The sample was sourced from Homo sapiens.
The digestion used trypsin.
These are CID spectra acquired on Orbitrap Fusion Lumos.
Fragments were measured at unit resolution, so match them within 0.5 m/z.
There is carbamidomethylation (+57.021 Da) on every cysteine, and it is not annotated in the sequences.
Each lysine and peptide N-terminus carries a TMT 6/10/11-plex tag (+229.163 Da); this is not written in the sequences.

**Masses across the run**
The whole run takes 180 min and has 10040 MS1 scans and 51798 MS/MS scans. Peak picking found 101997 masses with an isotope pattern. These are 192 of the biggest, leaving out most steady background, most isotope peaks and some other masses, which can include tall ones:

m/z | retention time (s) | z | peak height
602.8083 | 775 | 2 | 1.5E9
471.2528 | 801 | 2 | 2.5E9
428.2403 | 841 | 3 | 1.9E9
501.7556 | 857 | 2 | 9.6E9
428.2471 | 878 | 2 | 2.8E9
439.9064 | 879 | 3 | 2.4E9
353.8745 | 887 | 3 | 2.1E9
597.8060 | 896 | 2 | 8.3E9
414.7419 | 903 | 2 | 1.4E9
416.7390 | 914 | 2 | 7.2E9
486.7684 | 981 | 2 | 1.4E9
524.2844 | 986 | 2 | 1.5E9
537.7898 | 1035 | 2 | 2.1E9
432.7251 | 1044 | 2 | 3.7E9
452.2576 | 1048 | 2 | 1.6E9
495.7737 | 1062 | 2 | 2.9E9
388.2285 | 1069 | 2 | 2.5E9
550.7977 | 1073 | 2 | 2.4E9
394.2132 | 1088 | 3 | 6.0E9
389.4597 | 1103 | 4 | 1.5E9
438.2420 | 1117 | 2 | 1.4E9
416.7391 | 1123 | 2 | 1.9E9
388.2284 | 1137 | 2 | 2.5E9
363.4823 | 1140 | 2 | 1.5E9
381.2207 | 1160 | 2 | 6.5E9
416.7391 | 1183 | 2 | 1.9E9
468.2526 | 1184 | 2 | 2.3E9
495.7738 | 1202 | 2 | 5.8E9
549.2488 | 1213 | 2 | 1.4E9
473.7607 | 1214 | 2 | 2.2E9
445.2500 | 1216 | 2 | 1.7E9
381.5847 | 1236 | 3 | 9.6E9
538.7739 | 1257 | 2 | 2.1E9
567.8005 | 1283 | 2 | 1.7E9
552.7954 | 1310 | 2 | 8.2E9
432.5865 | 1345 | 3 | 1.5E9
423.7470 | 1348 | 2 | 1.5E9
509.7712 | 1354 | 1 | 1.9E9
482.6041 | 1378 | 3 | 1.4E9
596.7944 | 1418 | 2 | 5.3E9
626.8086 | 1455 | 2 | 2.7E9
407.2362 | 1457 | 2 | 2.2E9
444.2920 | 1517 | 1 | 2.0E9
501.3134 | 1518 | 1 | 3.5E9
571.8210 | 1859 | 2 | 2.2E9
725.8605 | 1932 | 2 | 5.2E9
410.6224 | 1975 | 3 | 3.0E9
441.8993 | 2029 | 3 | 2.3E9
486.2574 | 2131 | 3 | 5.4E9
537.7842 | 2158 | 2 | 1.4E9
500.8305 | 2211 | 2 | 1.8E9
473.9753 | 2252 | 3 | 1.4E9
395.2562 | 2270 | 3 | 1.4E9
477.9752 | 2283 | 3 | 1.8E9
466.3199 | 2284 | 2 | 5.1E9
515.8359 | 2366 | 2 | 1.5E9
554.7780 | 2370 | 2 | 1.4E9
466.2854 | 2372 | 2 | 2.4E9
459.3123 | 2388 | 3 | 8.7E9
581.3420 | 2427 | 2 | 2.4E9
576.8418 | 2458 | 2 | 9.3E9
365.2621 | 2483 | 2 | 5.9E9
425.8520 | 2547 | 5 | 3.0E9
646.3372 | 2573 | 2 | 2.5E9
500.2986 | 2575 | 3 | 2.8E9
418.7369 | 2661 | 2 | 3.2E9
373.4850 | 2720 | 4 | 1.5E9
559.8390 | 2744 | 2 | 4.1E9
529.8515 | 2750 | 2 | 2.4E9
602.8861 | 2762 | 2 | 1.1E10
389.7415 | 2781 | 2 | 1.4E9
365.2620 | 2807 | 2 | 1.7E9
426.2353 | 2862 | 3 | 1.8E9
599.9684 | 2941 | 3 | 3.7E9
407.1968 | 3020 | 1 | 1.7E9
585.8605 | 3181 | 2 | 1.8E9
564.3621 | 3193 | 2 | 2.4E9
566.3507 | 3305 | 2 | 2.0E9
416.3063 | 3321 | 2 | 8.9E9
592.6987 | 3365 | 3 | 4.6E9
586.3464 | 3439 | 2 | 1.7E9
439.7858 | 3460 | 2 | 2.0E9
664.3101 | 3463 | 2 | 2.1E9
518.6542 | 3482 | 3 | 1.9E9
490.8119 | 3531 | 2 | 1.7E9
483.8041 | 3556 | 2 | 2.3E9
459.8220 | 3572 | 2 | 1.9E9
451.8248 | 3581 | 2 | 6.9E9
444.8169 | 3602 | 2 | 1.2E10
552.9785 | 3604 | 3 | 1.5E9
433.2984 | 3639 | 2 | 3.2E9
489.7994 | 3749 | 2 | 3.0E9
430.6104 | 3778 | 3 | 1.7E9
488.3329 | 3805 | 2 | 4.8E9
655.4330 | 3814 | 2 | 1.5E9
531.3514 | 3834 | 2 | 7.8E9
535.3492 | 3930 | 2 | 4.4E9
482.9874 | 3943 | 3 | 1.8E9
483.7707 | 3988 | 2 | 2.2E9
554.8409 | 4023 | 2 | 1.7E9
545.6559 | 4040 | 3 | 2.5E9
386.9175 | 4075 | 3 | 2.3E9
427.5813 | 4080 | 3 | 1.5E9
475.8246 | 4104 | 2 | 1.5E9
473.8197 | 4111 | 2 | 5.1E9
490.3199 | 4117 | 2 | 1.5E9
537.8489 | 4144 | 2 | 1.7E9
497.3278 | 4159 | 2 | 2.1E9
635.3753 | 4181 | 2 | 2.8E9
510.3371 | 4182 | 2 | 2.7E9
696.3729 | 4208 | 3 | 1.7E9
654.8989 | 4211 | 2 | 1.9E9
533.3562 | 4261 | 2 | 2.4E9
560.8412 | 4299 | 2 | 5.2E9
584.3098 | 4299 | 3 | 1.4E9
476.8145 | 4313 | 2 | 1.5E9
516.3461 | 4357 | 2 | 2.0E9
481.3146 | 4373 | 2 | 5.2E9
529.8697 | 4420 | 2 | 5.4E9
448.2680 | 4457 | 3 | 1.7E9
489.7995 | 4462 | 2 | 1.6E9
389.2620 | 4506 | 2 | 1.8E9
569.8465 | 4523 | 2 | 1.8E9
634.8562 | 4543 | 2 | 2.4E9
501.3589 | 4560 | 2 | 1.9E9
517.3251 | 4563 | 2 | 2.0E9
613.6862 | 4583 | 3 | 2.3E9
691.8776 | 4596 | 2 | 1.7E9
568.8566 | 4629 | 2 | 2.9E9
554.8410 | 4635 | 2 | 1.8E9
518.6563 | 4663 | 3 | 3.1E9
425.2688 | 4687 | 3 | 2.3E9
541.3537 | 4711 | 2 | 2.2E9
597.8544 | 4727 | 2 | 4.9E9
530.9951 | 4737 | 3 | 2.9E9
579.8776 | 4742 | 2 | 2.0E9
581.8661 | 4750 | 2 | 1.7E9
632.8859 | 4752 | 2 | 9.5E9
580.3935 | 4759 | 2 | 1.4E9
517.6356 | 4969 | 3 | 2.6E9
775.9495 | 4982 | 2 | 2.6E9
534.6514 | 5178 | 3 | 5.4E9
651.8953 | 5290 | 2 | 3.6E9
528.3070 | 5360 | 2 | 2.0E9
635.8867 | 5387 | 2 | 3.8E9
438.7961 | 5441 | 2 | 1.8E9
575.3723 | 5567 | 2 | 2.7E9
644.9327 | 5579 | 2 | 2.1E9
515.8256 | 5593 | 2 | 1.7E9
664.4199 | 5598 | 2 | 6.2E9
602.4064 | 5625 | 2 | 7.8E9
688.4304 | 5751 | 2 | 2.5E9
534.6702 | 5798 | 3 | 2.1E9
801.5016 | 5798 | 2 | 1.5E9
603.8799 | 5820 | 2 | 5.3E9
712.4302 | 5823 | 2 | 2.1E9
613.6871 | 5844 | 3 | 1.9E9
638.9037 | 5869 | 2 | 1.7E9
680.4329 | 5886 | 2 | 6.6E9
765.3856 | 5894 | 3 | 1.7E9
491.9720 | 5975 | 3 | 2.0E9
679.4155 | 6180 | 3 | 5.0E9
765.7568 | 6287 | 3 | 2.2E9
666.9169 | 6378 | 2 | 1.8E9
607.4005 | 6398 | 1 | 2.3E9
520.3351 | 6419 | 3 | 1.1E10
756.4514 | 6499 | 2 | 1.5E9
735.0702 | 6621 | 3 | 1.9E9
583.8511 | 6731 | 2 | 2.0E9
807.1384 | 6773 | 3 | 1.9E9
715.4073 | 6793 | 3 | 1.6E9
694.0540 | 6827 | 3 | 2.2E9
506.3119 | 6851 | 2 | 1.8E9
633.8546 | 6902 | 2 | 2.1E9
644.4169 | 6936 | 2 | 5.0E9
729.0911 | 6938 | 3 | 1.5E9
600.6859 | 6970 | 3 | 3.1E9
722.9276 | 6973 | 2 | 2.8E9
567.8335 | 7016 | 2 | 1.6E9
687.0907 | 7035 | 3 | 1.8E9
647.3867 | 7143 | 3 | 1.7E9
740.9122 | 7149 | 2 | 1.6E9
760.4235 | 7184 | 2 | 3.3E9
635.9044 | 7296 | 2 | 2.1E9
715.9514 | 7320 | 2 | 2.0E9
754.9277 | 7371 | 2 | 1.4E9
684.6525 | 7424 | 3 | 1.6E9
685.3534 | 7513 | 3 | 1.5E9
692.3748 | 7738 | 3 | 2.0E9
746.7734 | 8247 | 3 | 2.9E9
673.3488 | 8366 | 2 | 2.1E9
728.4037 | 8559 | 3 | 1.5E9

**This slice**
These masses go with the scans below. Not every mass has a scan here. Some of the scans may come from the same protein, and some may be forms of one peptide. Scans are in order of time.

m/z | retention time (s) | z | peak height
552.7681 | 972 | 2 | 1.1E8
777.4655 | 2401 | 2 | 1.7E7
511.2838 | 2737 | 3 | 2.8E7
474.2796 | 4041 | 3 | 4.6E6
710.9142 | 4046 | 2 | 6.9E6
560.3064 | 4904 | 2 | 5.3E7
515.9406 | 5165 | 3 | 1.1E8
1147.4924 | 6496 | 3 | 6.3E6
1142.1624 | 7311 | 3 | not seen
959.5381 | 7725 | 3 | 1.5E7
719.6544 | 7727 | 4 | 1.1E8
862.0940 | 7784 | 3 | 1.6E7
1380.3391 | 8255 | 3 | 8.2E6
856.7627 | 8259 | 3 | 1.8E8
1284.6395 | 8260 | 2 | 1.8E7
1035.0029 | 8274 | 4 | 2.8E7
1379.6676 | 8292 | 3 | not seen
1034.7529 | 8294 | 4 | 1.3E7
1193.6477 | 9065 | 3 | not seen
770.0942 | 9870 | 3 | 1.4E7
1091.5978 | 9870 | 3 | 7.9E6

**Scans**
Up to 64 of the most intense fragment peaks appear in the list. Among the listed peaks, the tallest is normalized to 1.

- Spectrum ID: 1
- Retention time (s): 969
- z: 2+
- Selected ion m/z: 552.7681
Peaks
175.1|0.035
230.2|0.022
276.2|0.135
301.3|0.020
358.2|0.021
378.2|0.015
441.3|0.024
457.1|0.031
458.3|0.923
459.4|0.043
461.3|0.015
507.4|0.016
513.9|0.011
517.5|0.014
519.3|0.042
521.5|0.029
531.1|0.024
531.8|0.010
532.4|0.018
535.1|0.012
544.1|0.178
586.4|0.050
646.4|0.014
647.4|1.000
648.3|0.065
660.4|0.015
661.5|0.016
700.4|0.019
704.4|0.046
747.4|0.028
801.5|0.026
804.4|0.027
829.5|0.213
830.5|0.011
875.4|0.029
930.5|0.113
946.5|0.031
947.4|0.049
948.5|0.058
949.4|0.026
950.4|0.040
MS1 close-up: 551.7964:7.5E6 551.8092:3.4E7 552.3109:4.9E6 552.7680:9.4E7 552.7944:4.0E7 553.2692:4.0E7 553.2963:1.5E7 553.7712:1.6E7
Likeliest peptide: ACADGPER 99%
Peak assignments:
175.1 → y(1)
301.3 → b(1)
441.3 → y(4)-NH3
458.3 → y(4)
459.4 → y(4) isotope
461.3 → b(2)
532.4 → b(3)
544.1 → precursor-H2O++
647.4 → b(4)
648.3 → b(4) isotope
704.4 → b(5)
801.5 → b(6)
804.4 → y(7)
930.5 → b(7)

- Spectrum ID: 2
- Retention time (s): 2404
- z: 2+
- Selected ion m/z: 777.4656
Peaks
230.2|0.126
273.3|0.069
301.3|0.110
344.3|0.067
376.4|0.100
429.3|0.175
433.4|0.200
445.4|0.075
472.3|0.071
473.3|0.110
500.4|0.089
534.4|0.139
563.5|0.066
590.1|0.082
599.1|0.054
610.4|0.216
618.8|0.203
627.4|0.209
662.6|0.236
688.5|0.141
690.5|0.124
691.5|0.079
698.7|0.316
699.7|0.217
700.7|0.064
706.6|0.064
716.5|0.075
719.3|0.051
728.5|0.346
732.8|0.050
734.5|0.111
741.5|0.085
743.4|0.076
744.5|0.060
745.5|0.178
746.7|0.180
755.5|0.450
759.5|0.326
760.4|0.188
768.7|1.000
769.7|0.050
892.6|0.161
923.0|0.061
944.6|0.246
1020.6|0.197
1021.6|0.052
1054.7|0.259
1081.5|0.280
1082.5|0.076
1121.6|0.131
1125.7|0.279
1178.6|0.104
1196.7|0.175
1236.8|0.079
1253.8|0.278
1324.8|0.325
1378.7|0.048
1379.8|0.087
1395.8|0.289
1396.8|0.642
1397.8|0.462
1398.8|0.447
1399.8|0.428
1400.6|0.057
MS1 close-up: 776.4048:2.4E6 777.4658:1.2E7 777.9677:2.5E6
Likeliest peptide: unassigned

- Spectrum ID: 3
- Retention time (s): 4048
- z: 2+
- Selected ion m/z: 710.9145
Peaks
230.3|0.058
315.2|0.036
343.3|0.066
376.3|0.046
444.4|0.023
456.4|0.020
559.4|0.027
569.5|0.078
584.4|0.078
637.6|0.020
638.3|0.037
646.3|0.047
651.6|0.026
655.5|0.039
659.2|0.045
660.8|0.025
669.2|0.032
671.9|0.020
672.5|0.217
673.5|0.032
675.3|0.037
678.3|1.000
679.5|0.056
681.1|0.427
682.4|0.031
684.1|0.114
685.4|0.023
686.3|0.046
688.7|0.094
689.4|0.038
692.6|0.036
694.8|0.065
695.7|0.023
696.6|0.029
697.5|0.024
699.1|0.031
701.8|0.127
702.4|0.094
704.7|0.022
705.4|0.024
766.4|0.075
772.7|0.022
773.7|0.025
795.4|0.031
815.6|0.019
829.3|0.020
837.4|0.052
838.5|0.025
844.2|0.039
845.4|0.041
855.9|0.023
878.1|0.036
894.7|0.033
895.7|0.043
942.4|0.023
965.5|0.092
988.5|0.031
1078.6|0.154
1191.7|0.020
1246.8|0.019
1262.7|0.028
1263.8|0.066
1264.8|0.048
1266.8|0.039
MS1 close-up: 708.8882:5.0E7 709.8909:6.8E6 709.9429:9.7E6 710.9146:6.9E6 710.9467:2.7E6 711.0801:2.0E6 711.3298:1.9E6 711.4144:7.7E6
Likeliest peptide: ILQACTEK 98%
Peak assignments:
315.2 → a(1)
343.3 → b(1)
376.3 → y(1)
456.4 → b(2)
584.4 → b(3)
655.5 → b(4)
701.8 → precursor-H2O++
766.4 → y(4)
815.6 → b(5)
837.4 → y(5)
838.5 → y(5) isotope
965.5 → y(6)
1078.6 → y(7)

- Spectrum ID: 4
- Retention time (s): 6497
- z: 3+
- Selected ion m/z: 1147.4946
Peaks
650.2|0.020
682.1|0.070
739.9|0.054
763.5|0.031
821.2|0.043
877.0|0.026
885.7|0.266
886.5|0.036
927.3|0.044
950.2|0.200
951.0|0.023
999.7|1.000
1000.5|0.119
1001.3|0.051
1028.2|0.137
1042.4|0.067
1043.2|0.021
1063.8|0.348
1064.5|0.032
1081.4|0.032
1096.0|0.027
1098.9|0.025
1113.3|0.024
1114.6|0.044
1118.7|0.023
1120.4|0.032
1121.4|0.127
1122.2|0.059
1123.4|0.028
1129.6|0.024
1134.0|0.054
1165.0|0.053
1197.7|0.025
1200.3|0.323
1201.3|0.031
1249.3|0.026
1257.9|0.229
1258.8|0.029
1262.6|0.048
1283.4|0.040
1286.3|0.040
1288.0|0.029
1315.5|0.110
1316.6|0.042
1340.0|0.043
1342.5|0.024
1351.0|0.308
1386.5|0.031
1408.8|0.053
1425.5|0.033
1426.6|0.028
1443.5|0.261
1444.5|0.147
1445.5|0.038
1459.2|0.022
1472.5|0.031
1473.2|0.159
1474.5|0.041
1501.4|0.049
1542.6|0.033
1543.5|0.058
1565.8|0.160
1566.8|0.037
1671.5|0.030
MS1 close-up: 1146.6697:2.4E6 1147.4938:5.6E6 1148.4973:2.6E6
Likeliest peptide: EDM(ox)AALEKDYEEVGADSADGEDEGEEY 99%
Peak assignments:
763.5 → b(5)
885.7 → b(11)++
927.3 → y(8)
950.2 → b(12)++
999.7 → b(13)++
1028.2 → b(14)++
1042.4 → y(9)
1043.2 → y(9) isotope
1063.8 → b(15)++
1113.3 → y(10)
1121.4 → b(16)++
1200.3 → y(11) or b(18)++
1257.9 → b(19)++
1286.3 → b(20)++
1315.5 → y(12)
1316.6 → y(12) isotope
1351.0 → b(21)++
1386.5 → y(13)
1443.5 → y(14)
1444.5 → y(14) isotope
1542.6 → y(15)
1565.8 → b(25)++
1671.5 → y(16)

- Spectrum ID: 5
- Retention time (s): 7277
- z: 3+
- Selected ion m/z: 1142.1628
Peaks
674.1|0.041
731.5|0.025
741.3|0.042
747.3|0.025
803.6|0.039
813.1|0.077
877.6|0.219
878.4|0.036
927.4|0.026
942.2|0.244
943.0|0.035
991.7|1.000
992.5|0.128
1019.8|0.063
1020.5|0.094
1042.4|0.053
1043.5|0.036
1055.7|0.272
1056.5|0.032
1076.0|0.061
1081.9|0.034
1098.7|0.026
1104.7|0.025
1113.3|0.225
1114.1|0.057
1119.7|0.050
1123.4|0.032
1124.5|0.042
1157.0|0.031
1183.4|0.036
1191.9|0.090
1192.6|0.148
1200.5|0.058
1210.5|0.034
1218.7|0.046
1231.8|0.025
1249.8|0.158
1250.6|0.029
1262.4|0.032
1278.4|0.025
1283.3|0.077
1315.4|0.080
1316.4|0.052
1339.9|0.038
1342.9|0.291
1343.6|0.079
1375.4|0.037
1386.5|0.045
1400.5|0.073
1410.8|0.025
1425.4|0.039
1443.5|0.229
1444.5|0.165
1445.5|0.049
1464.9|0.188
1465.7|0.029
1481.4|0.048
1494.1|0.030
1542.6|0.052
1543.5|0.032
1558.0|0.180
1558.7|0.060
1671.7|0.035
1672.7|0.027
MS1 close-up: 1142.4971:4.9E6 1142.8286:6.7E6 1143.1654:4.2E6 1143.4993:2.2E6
Relative to scan 4, the neutral mass is about 16.00 Da lighter. The peaks in common include scan 4's y(8), y(9), y(12), y(13), y(14), y(15) and y(16). Shifted by that mass, divided by the ion's charge: that scan's b(5) to 747.3, b(11)++ to 877.6, b(12)++ to 942.2, b(13)++ to 991.7, b(15)++ to 1055.7.
Likeliest peptide: EDMAALEKDYEEVGADSADGEDEGEEY 99%
Peak assignments:
741.3 → y(6)
747.3 → b(5)
877.6 → b(11)++
927.4 → y(8)
942.2 → b(12)++
991.7 → b(13)++
1042.4 → y(9)
1043.5 → y(9) isotope
1055.7 → b(15)++
1113.3 → y(10) or b(16)++
1191.9 → b(18)++
1200.5 → y(11)
1218.7 → y(20)++
1249.8 → b(19)++
1315.4 → y(12)
1316.4 → y(12) isotope
1342.9 → b(21)++
1386.5 → y(13)
1410.8 → y(24)++
1443.5 → y(14)
1444.5 → y(14) isotope
1464.9 → b(23)++
1542.6 → y(15)
1543.5 → y(15) isotope
1558.0 → b(25)++
1671.7 → y(16)
1672.7 → y(16) isotope

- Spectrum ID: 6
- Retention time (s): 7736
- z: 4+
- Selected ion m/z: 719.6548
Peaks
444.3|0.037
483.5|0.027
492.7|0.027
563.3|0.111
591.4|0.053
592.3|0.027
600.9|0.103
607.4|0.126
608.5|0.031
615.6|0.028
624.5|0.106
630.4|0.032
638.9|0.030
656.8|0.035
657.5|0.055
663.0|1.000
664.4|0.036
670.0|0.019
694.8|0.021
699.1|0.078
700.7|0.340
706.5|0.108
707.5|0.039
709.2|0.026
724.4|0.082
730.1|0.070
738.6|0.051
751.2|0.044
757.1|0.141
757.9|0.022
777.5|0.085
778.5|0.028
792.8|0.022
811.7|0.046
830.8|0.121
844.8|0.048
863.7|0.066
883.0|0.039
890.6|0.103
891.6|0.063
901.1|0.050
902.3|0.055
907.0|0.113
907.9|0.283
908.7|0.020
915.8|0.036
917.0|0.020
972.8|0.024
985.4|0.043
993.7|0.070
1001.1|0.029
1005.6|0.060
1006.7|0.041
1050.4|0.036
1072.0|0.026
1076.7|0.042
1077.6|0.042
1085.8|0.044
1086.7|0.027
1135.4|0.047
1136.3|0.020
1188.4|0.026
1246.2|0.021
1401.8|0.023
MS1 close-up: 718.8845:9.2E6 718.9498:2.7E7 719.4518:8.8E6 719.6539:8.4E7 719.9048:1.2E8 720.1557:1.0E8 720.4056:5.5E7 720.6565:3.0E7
Likeliest peptide: DRPFMGGQKPNLADLAVYGVLR 99%
Peak assignments:
444.3 → y(4)
563.3 → b(11)+++
600.9 → b(12)+++
607.4 → y(5)
608.5 → y(5) isotope
624.5 → b(13)+++
663.0 → b(14)+++
700.7 → b(15)+++ or y(13)++
706.5 → y(6)
707.5 → y(6) isotope
724.4 → b(16)+++
757.1 → b(17)+++
777.5 → y(7)
778.5 → y(7) isotope
830.8 → b(19)+++
890.6 → y(8)
993.7 → b(14)++
1005.6 → y(9)
1006.7 → y(9) isotope
1076.7 → y(10)
1085.8 → b(16)++
1188.4 → y(20)++

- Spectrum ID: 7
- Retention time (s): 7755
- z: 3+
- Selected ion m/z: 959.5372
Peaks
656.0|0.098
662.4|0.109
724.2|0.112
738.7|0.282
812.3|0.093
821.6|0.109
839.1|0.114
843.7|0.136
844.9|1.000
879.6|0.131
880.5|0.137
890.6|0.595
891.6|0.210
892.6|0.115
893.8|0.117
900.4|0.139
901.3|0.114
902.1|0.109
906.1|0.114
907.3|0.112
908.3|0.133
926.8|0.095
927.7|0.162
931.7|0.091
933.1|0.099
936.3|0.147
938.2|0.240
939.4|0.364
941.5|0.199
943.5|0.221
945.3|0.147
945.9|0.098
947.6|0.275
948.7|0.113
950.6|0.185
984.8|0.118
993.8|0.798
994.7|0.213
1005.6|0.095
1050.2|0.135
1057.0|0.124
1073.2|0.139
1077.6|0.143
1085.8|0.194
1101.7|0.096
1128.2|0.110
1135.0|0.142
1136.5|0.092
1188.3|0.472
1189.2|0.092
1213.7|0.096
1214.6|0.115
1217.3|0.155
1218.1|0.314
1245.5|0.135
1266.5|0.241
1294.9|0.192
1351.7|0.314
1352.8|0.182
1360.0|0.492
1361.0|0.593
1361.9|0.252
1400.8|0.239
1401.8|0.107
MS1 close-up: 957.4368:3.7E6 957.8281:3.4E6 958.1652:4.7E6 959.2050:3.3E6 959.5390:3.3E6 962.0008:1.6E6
Likeliest peptide: DRPFMGGQKPNLADLAVYGVLR as its M+1 isotope 99%
Peak assignments:
738.7 → b(9)++
844.9 → y(21)+++
879.6 → y(14)++
890.6 → y(8)
891.6 → y(8) isotope
900.4 → b(12)++
936.3 → b(13)++
943.5 → y(15)++
993.8 → b(14)++
1005.6 → y(9)
1050.2 → b(15)++
1085.8 → b(16)++
1188.3 → y(20)++
1266.5 → y(21)++
1294.9 → b(20)++
1351.7 → b(21)++
1400.8 → y(13)
1401.8 → y(13) isotope

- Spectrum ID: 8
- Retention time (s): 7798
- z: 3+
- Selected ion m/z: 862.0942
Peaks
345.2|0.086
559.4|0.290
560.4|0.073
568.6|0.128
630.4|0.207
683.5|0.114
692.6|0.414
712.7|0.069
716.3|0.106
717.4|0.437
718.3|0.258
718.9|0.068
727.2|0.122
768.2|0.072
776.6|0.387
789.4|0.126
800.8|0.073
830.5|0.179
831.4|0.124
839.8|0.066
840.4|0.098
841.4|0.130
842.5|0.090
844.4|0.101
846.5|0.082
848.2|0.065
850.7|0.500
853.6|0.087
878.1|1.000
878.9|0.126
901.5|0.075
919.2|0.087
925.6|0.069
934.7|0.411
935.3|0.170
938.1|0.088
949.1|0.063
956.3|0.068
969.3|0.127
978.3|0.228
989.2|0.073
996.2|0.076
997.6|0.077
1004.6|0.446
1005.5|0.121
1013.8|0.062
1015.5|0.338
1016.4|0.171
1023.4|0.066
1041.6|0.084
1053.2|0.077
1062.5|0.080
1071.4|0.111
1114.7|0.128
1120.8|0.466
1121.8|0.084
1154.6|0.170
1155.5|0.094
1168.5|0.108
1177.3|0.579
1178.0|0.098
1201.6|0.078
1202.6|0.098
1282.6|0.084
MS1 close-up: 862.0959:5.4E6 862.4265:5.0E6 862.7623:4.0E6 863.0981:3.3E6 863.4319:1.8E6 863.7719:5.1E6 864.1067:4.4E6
Likeliest peptide: TMM(ox)ACGGSIQTSVNALSADVLGR 55% or TM(ox)MACGGSIQTSVNALSADVLGR 40%
These differ only in where the modification sits.
Peak assignments (top candidate):
345.2 → y(3)
559.4 → y(5)
560.4 → y(5) isotope
630.4 → y(6)
683.5 → b(11)-H2O++
692.6 → b(11)++
716.3 → y(14)++
717.4 → y(7)
718.3 → y(7) isotope
776.6 → b(13)-H2O++
830.5 → y(8)
831.4 → y(8) isotope
840.4 → b(5)
844.4 → y(17)++
878.1 → b(15)++
901.5 → y(9)
925.6 → b(16)-H2O++
934.7 → b(16)++
969.3 → b(17)-H2O++
978.3 → b(17)++
997.6 → y(10)-H2O
1004.6 → b(18)-H2O++
1013.8 → b(18)++
1015.5 → y(10)
1016.4 → y(10) isotope
1023.4 → b(8)-H2O
1041.6 → b(8)
1053.2 → y(21)-H2O++
1071.4 → b(19)++
1114.7 → y(11)
1120.8 → b(20)++
1154.6 → b(9)
1155.5 → b(9) isotope
1177.3 → b(21)++
1201.6 → y(12)
1282.6 → b(10)

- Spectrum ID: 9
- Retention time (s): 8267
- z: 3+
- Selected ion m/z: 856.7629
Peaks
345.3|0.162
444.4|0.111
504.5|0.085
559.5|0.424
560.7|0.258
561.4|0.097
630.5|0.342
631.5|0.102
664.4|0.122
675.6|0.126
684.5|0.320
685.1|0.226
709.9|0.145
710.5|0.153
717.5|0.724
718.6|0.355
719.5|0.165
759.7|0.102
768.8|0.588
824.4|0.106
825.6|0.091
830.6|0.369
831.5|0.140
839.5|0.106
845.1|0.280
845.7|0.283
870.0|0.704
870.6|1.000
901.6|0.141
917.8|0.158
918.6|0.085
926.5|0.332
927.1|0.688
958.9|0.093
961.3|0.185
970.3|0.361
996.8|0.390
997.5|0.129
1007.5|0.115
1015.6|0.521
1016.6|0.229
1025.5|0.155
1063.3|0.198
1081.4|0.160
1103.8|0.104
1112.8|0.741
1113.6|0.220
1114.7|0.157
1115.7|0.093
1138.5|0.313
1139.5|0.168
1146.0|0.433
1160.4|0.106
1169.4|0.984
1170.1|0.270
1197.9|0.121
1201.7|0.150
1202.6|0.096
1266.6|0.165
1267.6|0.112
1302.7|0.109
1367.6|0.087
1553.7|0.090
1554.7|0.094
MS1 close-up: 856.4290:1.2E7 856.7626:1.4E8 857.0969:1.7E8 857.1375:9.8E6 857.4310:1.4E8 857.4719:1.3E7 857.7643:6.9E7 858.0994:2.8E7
Likeliest peptide: TMMACGGSIQTSVNALSADVLGR 99%
Peak assignments:
345.3 → y(3)
444.4 → y(4)
559.5 → y(5)
630.5 → y(6)
631.5 → y(6) isotope
664.4 → b(4)
675.6 → b(11)-H2O++
684.5 → b(11)++
717.5 → y(7)
718.6 → y(7) isotope
824.4 → b(5)
830.6 → y(8)
831.5 → y(8) isotope
870.0 → b(15)++
901.6 → y(9)
917.8 → b(16)-H2O++
926.5 → b(16)++
961.3 → b(17)-H2O++
970.3 → b(17)++
996.8 → b(18)-H2O++
997.5 → a(8) or y(10)-H2O
1007.5 → b(8)-H2O
1015.6 → y(10)
1016.6 → y(10) isotope
1025.5 → b(8)
1063.3 → b(19)++
1103.8 → b(20)-H2O++
1112.8 → b(20)++
1138.5 → b(9)
1139.5 → b(9) isotope
1160.4 → b(21)-H2O++
1169.4 → b(21)++
1197.9 → b(22)++
1201.7 → y(12)
1202.6 → y(12) isotope
1266.6 → b(10)
1267.6 → b(10) isotope
1302.7 → y(13)
1367.6 → b(11)

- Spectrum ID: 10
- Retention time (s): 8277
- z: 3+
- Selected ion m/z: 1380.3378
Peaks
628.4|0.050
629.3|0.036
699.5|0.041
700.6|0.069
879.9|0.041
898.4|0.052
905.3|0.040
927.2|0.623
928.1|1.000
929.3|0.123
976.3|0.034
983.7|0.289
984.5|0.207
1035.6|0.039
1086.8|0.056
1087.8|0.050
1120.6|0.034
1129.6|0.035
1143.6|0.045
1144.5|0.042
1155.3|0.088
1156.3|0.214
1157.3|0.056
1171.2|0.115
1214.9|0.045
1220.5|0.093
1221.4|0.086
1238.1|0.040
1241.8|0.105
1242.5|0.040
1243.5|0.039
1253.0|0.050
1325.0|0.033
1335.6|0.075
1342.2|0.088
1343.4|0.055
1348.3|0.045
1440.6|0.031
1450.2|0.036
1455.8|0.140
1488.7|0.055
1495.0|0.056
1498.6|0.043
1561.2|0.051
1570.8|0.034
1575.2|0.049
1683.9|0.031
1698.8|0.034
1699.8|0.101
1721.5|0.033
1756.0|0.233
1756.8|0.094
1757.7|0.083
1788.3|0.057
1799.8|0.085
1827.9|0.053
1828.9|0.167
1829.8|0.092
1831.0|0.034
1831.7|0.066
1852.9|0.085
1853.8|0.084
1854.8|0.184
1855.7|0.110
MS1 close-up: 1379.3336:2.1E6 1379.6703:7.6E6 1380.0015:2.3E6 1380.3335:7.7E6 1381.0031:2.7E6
Likeliest peptide: VEEADGGLQINVDEEPFVLPPAGEMEQDAQAPDLQR as its M+3 isotope 65% or VEEADGGLQ(deam)INVDEEPFVLPPAGEMEQDAQAPDLQR as its M+2 isotope 15% or VEEADGGLQIN(deam)VDEEPFVLPPAGEMEQDAQAPDLQR as its M+2 isotope 10%
Deamidation and a 13C precursor both add about 1 Da.
Peak assignments (top candidate):
628.4 → y(5)
699.5 → y(6)
898.4 → y(8)
927.2 → y(17)++
983.7 → y(18)++
1155.3 → y(21)++
1241.8 → b(10)
1498.6 → b(26)++
1570.8 → y(14)-NH3
1698.8 → b(14)
1756.0 → y(16)
1827.9 → b(15)
1852.9 → y(17)
1853.8 → y(17) isotope

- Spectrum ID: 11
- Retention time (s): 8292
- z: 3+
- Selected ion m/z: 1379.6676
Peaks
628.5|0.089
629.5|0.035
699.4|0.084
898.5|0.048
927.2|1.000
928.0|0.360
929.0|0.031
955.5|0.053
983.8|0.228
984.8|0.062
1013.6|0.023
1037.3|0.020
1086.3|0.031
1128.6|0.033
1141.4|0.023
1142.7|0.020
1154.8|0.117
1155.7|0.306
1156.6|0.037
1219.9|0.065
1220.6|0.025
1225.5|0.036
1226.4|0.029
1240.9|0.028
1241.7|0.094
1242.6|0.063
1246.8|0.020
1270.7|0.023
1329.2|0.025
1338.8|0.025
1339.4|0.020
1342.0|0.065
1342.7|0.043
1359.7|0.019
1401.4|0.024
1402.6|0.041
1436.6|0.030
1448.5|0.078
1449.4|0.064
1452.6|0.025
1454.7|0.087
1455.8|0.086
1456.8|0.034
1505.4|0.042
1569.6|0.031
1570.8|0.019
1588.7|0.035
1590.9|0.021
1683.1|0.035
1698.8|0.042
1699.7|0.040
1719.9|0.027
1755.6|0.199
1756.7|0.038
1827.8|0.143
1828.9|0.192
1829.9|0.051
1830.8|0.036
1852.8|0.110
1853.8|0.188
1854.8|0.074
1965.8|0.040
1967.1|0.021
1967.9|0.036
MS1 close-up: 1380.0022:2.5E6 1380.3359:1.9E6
Likeliest peptide: VEEADGGLQINVDEEPFVLPPAGEMEQ(deam)DAQAPDLQR 50% or VEEADGGLQINVDEEPFVLPPAGEMEQDAQAPDLQR as its M+1 isotope 15%
Deamidation and a 13C precursor both add about 1 Da.
Peak assignments (top candidate):
628.5 → y(5)
629.5 → y(5) isotope
699.4 → y(6)
898.5 → y(8)
927.2 → y(17)++
983.8 → y(18)++
1013.6 → y(9)
1128.6 → b(9)
1155.7 → y(21)++
1241.7 → b(10)
1242.6 → b(10) isotope
1338.8 → b(11)-NH3
1402.6 → y(12)
1454.7 → b(12)
1455.8 → b(12) isotope
1505.4 → y(27)++
1588.7 → y(14)
1698.8 → b(14)
1699.7 → b(14) isotope
1719.9 → b(30)++
1755.6 → b(31)++
1827.8 → b(15)
1828.9 → b(15) isotope
1852.8 → b(33)-H2O++ or b(33)-NH3++
1853.8 → y(17)
1854.8 → y(17) isotope

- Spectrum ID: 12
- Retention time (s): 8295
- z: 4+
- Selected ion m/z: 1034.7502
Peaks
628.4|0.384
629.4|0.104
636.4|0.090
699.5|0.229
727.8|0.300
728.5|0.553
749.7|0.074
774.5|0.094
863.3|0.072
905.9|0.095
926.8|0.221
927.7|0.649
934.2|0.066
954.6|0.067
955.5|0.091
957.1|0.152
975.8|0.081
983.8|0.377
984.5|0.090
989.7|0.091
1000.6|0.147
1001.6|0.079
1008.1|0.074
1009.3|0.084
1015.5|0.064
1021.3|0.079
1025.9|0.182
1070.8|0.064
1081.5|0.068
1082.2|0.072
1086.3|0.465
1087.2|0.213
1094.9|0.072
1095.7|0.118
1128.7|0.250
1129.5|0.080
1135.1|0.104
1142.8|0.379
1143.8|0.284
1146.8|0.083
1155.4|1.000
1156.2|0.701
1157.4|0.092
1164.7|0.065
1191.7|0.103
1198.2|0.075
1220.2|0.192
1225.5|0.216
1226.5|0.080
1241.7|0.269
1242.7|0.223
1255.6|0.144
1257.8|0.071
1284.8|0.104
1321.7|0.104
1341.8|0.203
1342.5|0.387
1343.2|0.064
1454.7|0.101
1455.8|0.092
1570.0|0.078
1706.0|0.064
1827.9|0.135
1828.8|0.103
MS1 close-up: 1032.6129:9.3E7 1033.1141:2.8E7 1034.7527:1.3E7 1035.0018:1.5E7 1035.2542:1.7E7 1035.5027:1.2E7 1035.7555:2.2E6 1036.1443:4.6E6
Likeliest peptide: VEEADGGLQINVDEEPFVLPPAGEMEQDAQAPDLQR 90%
Peak assignments:
628.4 → y(5)
629.4 → y(5) isotope
699.5 → y(6)
983.8 → y(18)++
1000.6 → b(8)
1001.6 → b(8) isotope
1086.3 → b(18)++
1128.7 → b(9)
1129.5 → b(9) isotope
1142.8 → b(19)++
1155.4 → y(21)++
1241.7 → b(10)
1242.7 → b(10) isotope
1341.8 → y(24)++
1454.7 → b(12)
1455.8 → b(12) isotope
1570.0 → b(13)
1827.9 → b(15)
1828.8 → b(15) isotope

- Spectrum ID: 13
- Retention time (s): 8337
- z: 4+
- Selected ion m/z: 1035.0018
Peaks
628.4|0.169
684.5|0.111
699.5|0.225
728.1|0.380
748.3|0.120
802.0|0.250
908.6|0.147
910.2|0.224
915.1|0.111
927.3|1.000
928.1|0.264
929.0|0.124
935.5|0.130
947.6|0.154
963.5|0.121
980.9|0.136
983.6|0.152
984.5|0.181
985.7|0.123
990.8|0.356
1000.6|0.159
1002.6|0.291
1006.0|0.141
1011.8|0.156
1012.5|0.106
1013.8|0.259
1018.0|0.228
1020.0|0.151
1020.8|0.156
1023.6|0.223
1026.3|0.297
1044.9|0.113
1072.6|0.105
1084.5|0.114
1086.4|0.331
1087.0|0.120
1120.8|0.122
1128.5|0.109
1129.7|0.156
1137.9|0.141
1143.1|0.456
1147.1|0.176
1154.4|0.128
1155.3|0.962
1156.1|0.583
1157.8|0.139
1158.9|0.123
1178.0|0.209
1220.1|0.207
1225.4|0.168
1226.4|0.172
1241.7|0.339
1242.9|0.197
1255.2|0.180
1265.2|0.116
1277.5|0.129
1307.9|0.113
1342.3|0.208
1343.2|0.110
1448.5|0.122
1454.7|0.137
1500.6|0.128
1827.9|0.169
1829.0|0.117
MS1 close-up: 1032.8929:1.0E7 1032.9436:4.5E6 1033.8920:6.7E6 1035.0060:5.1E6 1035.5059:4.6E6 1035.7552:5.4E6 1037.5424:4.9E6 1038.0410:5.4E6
Likeliest peptide: VEEADGGLQIN(deam)VDEEPFVLPPAGEMEQDAQAPDLQR 50% or VEEADGGLQINVDEEPFVLPPAGEMEQDAQAPDLQR as its M+1 isotope 20% or VEEADGGLQ(deam)INVDEEPFVLPPAGEMEQDAQAPDLQR 10%
Peak assignments (top candidate):
628.4 → y(5)
699.5 → y(6)
927.3 → y(17)++
983.6 → y(18)++
1000.6 → b(8)
1013.8 → y(9)
1086.4 → b(18)++
1128.5 → b(9)
1143.1 → b(19)++
1155.3 → y(21)++
1220.1 → y(22)++
1241.7 → b(10)

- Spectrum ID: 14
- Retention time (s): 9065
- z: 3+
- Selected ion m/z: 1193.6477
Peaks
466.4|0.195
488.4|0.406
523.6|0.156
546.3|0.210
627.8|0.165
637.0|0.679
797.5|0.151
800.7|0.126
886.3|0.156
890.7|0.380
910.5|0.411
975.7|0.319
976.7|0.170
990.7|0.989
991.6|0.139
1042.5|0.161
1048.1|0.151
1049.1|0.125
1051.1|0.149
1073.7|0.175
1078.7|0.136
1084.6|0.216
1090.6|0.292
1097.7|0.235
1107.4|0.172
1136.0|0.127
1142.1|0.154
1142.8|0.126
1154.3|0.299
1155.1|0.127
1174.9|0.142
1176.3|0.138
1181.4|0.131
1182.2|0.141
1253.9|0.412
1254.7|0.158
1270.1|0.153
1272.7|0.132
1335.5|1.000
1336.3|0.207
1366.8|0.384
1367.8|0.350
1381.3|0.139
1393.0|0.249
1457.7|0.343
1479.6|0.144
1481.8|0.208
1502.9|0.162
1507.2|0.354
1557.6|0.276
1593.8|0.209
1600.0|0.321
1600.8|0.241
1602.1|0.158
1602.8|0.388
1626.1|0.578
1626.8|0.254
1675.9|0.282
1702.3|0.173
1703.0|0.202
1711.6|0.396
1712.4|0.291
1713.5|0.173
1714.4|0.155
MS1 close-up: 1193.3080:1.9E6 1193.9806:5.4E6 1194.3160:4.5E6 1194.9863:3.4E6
Likeliest peptide: VHTVEDYQAIVDAEWNILYDKLEK 99%
Peak assignments:
466.4 → b(2)
637.0 → b(9)++
800.7 → b(12)++
890.7 → y(18)+++ or y(10)++
910.5 → b(6)
975.7 → y(4)
976.7 → y(4) isotope
990.7 → y(12)++
1048.1 → y(13)++
1073.7 → b(7) or y(5)-NH3
1084.6 → y(23)+++
1090.6 → y(5)
1097.7 → y(14)++
1107.4 → b(17)++
1154.3 → y(15)++
1253.9 → y(6) or y(17)++
1272.7 → b(9)
1335.5 → y(18)++
1366.8 → y(7)
1367.8 → y(7) isotope
1393.0 → y(19)++
1457.7 → y(20)++
1507.2 → y(21)++
1557.6 → y(22)++
1600.0 → b(12)
1600.8 → b(12) isotope
1602.8 → b(23)++
1626.1 → y(23)++

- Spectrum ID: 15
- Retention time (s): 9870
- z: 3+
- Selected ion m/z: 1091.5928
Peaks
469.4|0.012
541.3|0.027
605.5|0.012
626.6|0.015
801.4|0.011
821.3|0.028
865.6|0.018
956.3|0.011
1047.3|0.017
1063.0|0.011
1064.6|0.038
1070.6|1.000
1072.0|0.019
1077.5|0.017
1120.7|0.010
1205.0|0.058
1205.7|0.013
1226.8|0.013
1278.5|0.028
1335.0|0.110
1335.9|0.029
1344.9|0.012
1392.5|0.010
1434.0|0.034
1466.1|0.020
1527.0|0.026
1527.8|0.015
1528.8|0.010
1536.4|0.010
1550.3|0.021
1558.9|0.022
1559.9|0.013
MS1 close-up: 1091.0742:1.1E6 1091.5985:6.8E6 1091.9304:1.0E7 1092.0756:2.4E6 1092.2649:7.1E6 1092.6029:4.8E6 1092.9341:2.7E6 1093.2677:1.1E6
Likeliest peptide: LM(ox)DLFPLSELVEFLEANEVPRPVTLR 90%
Peak assignments:
1205.0 → y(21)++
1278.5 → y(22)++
1335.0 → y(23)++
1434.0 → b(23)-H2O++
1550.3 → b(25)++

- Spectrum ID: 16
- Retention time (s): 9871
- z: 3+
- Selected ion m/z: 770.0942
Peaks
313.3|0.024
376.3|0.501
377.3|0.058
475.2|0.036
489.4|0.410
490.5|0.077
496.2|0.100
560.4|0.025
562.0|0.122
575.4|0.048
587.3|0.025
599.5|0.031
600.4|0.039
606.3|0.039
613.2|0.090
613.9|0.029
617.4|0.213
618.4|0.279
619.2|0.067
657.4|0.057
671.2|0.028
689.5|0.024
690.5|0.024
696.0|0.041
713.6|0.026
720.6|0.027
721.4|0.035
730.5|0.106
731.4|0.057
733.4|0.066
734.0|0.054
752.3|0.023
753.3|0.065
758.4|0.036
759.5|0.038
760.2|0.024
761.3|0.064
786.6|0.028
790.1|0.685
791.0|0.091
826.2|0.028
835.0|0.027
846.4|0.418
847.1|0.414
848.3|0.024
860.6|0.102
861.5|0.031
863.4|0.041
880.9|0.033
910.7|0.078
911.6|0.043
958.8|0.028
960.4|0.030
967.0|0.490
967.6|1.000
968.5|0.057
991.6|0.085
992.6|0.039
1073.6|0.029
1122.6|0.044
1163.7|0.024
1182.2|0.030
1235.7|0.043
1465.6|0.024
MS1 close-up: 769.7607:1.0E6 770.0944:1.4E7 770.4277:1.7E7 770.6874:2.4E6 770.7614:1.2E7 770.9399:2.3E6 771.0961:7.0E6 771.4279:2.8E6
Likeliest peptide: M(ox)VVDAVMMLDDLLQLK 99%
Peak assignments:
376.3 → y(1)
489.4 → y(2)
490.5 → y(2) isotope
496.2 → b(7)++
562.0 → b(8)++
575.4 → b(3)
599.5 → y(3)-H2O
600.4 → y(3)-NH3
617.4 → y(3)
618.4 → b(9)++
690.5 → b(4)
730.5 → y(4)
731.4 → y(4) isotope
761.3 → b(5)
790.1 → b(12)++
846.4 → b(13)++
860.6 → b(6)
861.5 → b(6) isotope
910.7 → b(14)++
967.0 → b(15)++ or y(15)++
991.6 → b(7)
992.6 → b(7) isotope
1073.6 → y(7)
1122.6 → b(8)
1235.7 → b(9)
1465.6 → b(11)

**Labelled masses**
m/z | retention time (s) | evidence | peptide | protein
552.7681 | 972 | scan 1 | ACADGPER | BSPRY
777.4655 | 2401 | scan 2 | unknown | -
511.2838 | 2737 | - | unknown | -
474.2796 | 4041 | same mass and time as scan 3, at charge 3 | ILQACTEK | FASTKD3
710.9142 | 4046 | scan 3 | ILQACTEK | FASTKD3
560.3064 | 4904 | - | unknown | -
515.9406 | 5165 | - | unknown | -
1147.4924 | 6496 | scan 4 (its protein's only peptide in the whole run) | EDM(ox)AALEKDYEEVGADSADGEDEGEEY | TUBA1C (rests on one peptide)
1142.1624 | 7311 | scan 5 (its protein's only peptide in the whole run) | EDMAALEKDYEEVGADSADGEDEGEEY | TUBA1C (rests on one peptide)
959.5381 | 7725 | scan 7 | DRPFMGGQKPNLADLAVYGVLR as its M+1 isotope | PTGES2
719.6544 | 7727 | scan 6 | DRPFMGGQKPNLADLAVYGVLR | PTGES2
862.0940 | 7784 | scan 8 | TMM(ox)ACGGSIQTSVNALSADVLGR (site uncertain) | CCT7
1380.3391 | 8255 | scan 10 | VEEADGGLQINVDEEPFVLPPAGEMEQDAQAPDLQR as its M+3 isotope (uncertain) | NOP2
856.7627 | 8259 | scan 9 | TMMACGGSIQTSVNALSADVLGR | CCT7
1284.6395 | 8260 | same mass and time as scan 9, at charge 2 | TMMACGGSIQTSVNALSADVLGR | CCT7
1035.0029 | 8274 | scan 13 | VEEADGGLQIN(deam)VDEEPFVLPPAGEMEQDAQAPDLQR (only a guess) | NOP2, if the peptide is right
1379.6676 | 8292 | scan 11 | VEEADGGLQINVDEEPFVLPPAGEMEQ(deam)DAQAPDLQR (uncertain) | NOP2, if the peptide is right
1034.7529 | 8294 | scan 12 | VEEADGGLQINVDEEPFVLPPAGEMEQDAQAPDLQR | NOP2
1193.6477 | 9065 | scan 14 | VHTVEDYQAIVDAEWNILYDKLEK | CCT7
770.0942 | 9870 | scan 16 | M(ox)VVDAVMMLDDLLQLK | CCT7
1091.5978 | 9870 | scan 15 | LM(ox)DLFPLSELVEFLEANEVPRPVTLR | NOP2

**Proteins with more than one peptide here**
- Scans 8, 9, 14 and 16: 3 peptides of T-complex protein 1 subunit eta (CCT7, Q99832). These scans cover residues 178-193, 257-280 and 322-344 of its 543 residues.
- Scans 10, 12 and 15: 2 peptides of 28S rRNA (cytosine(4447)-C(5))-methyltransferase (NOP2, P46087). These scans cover residues 203-238 and 288-313 of its 812 residues. Scans 11 and 13 may belong here too.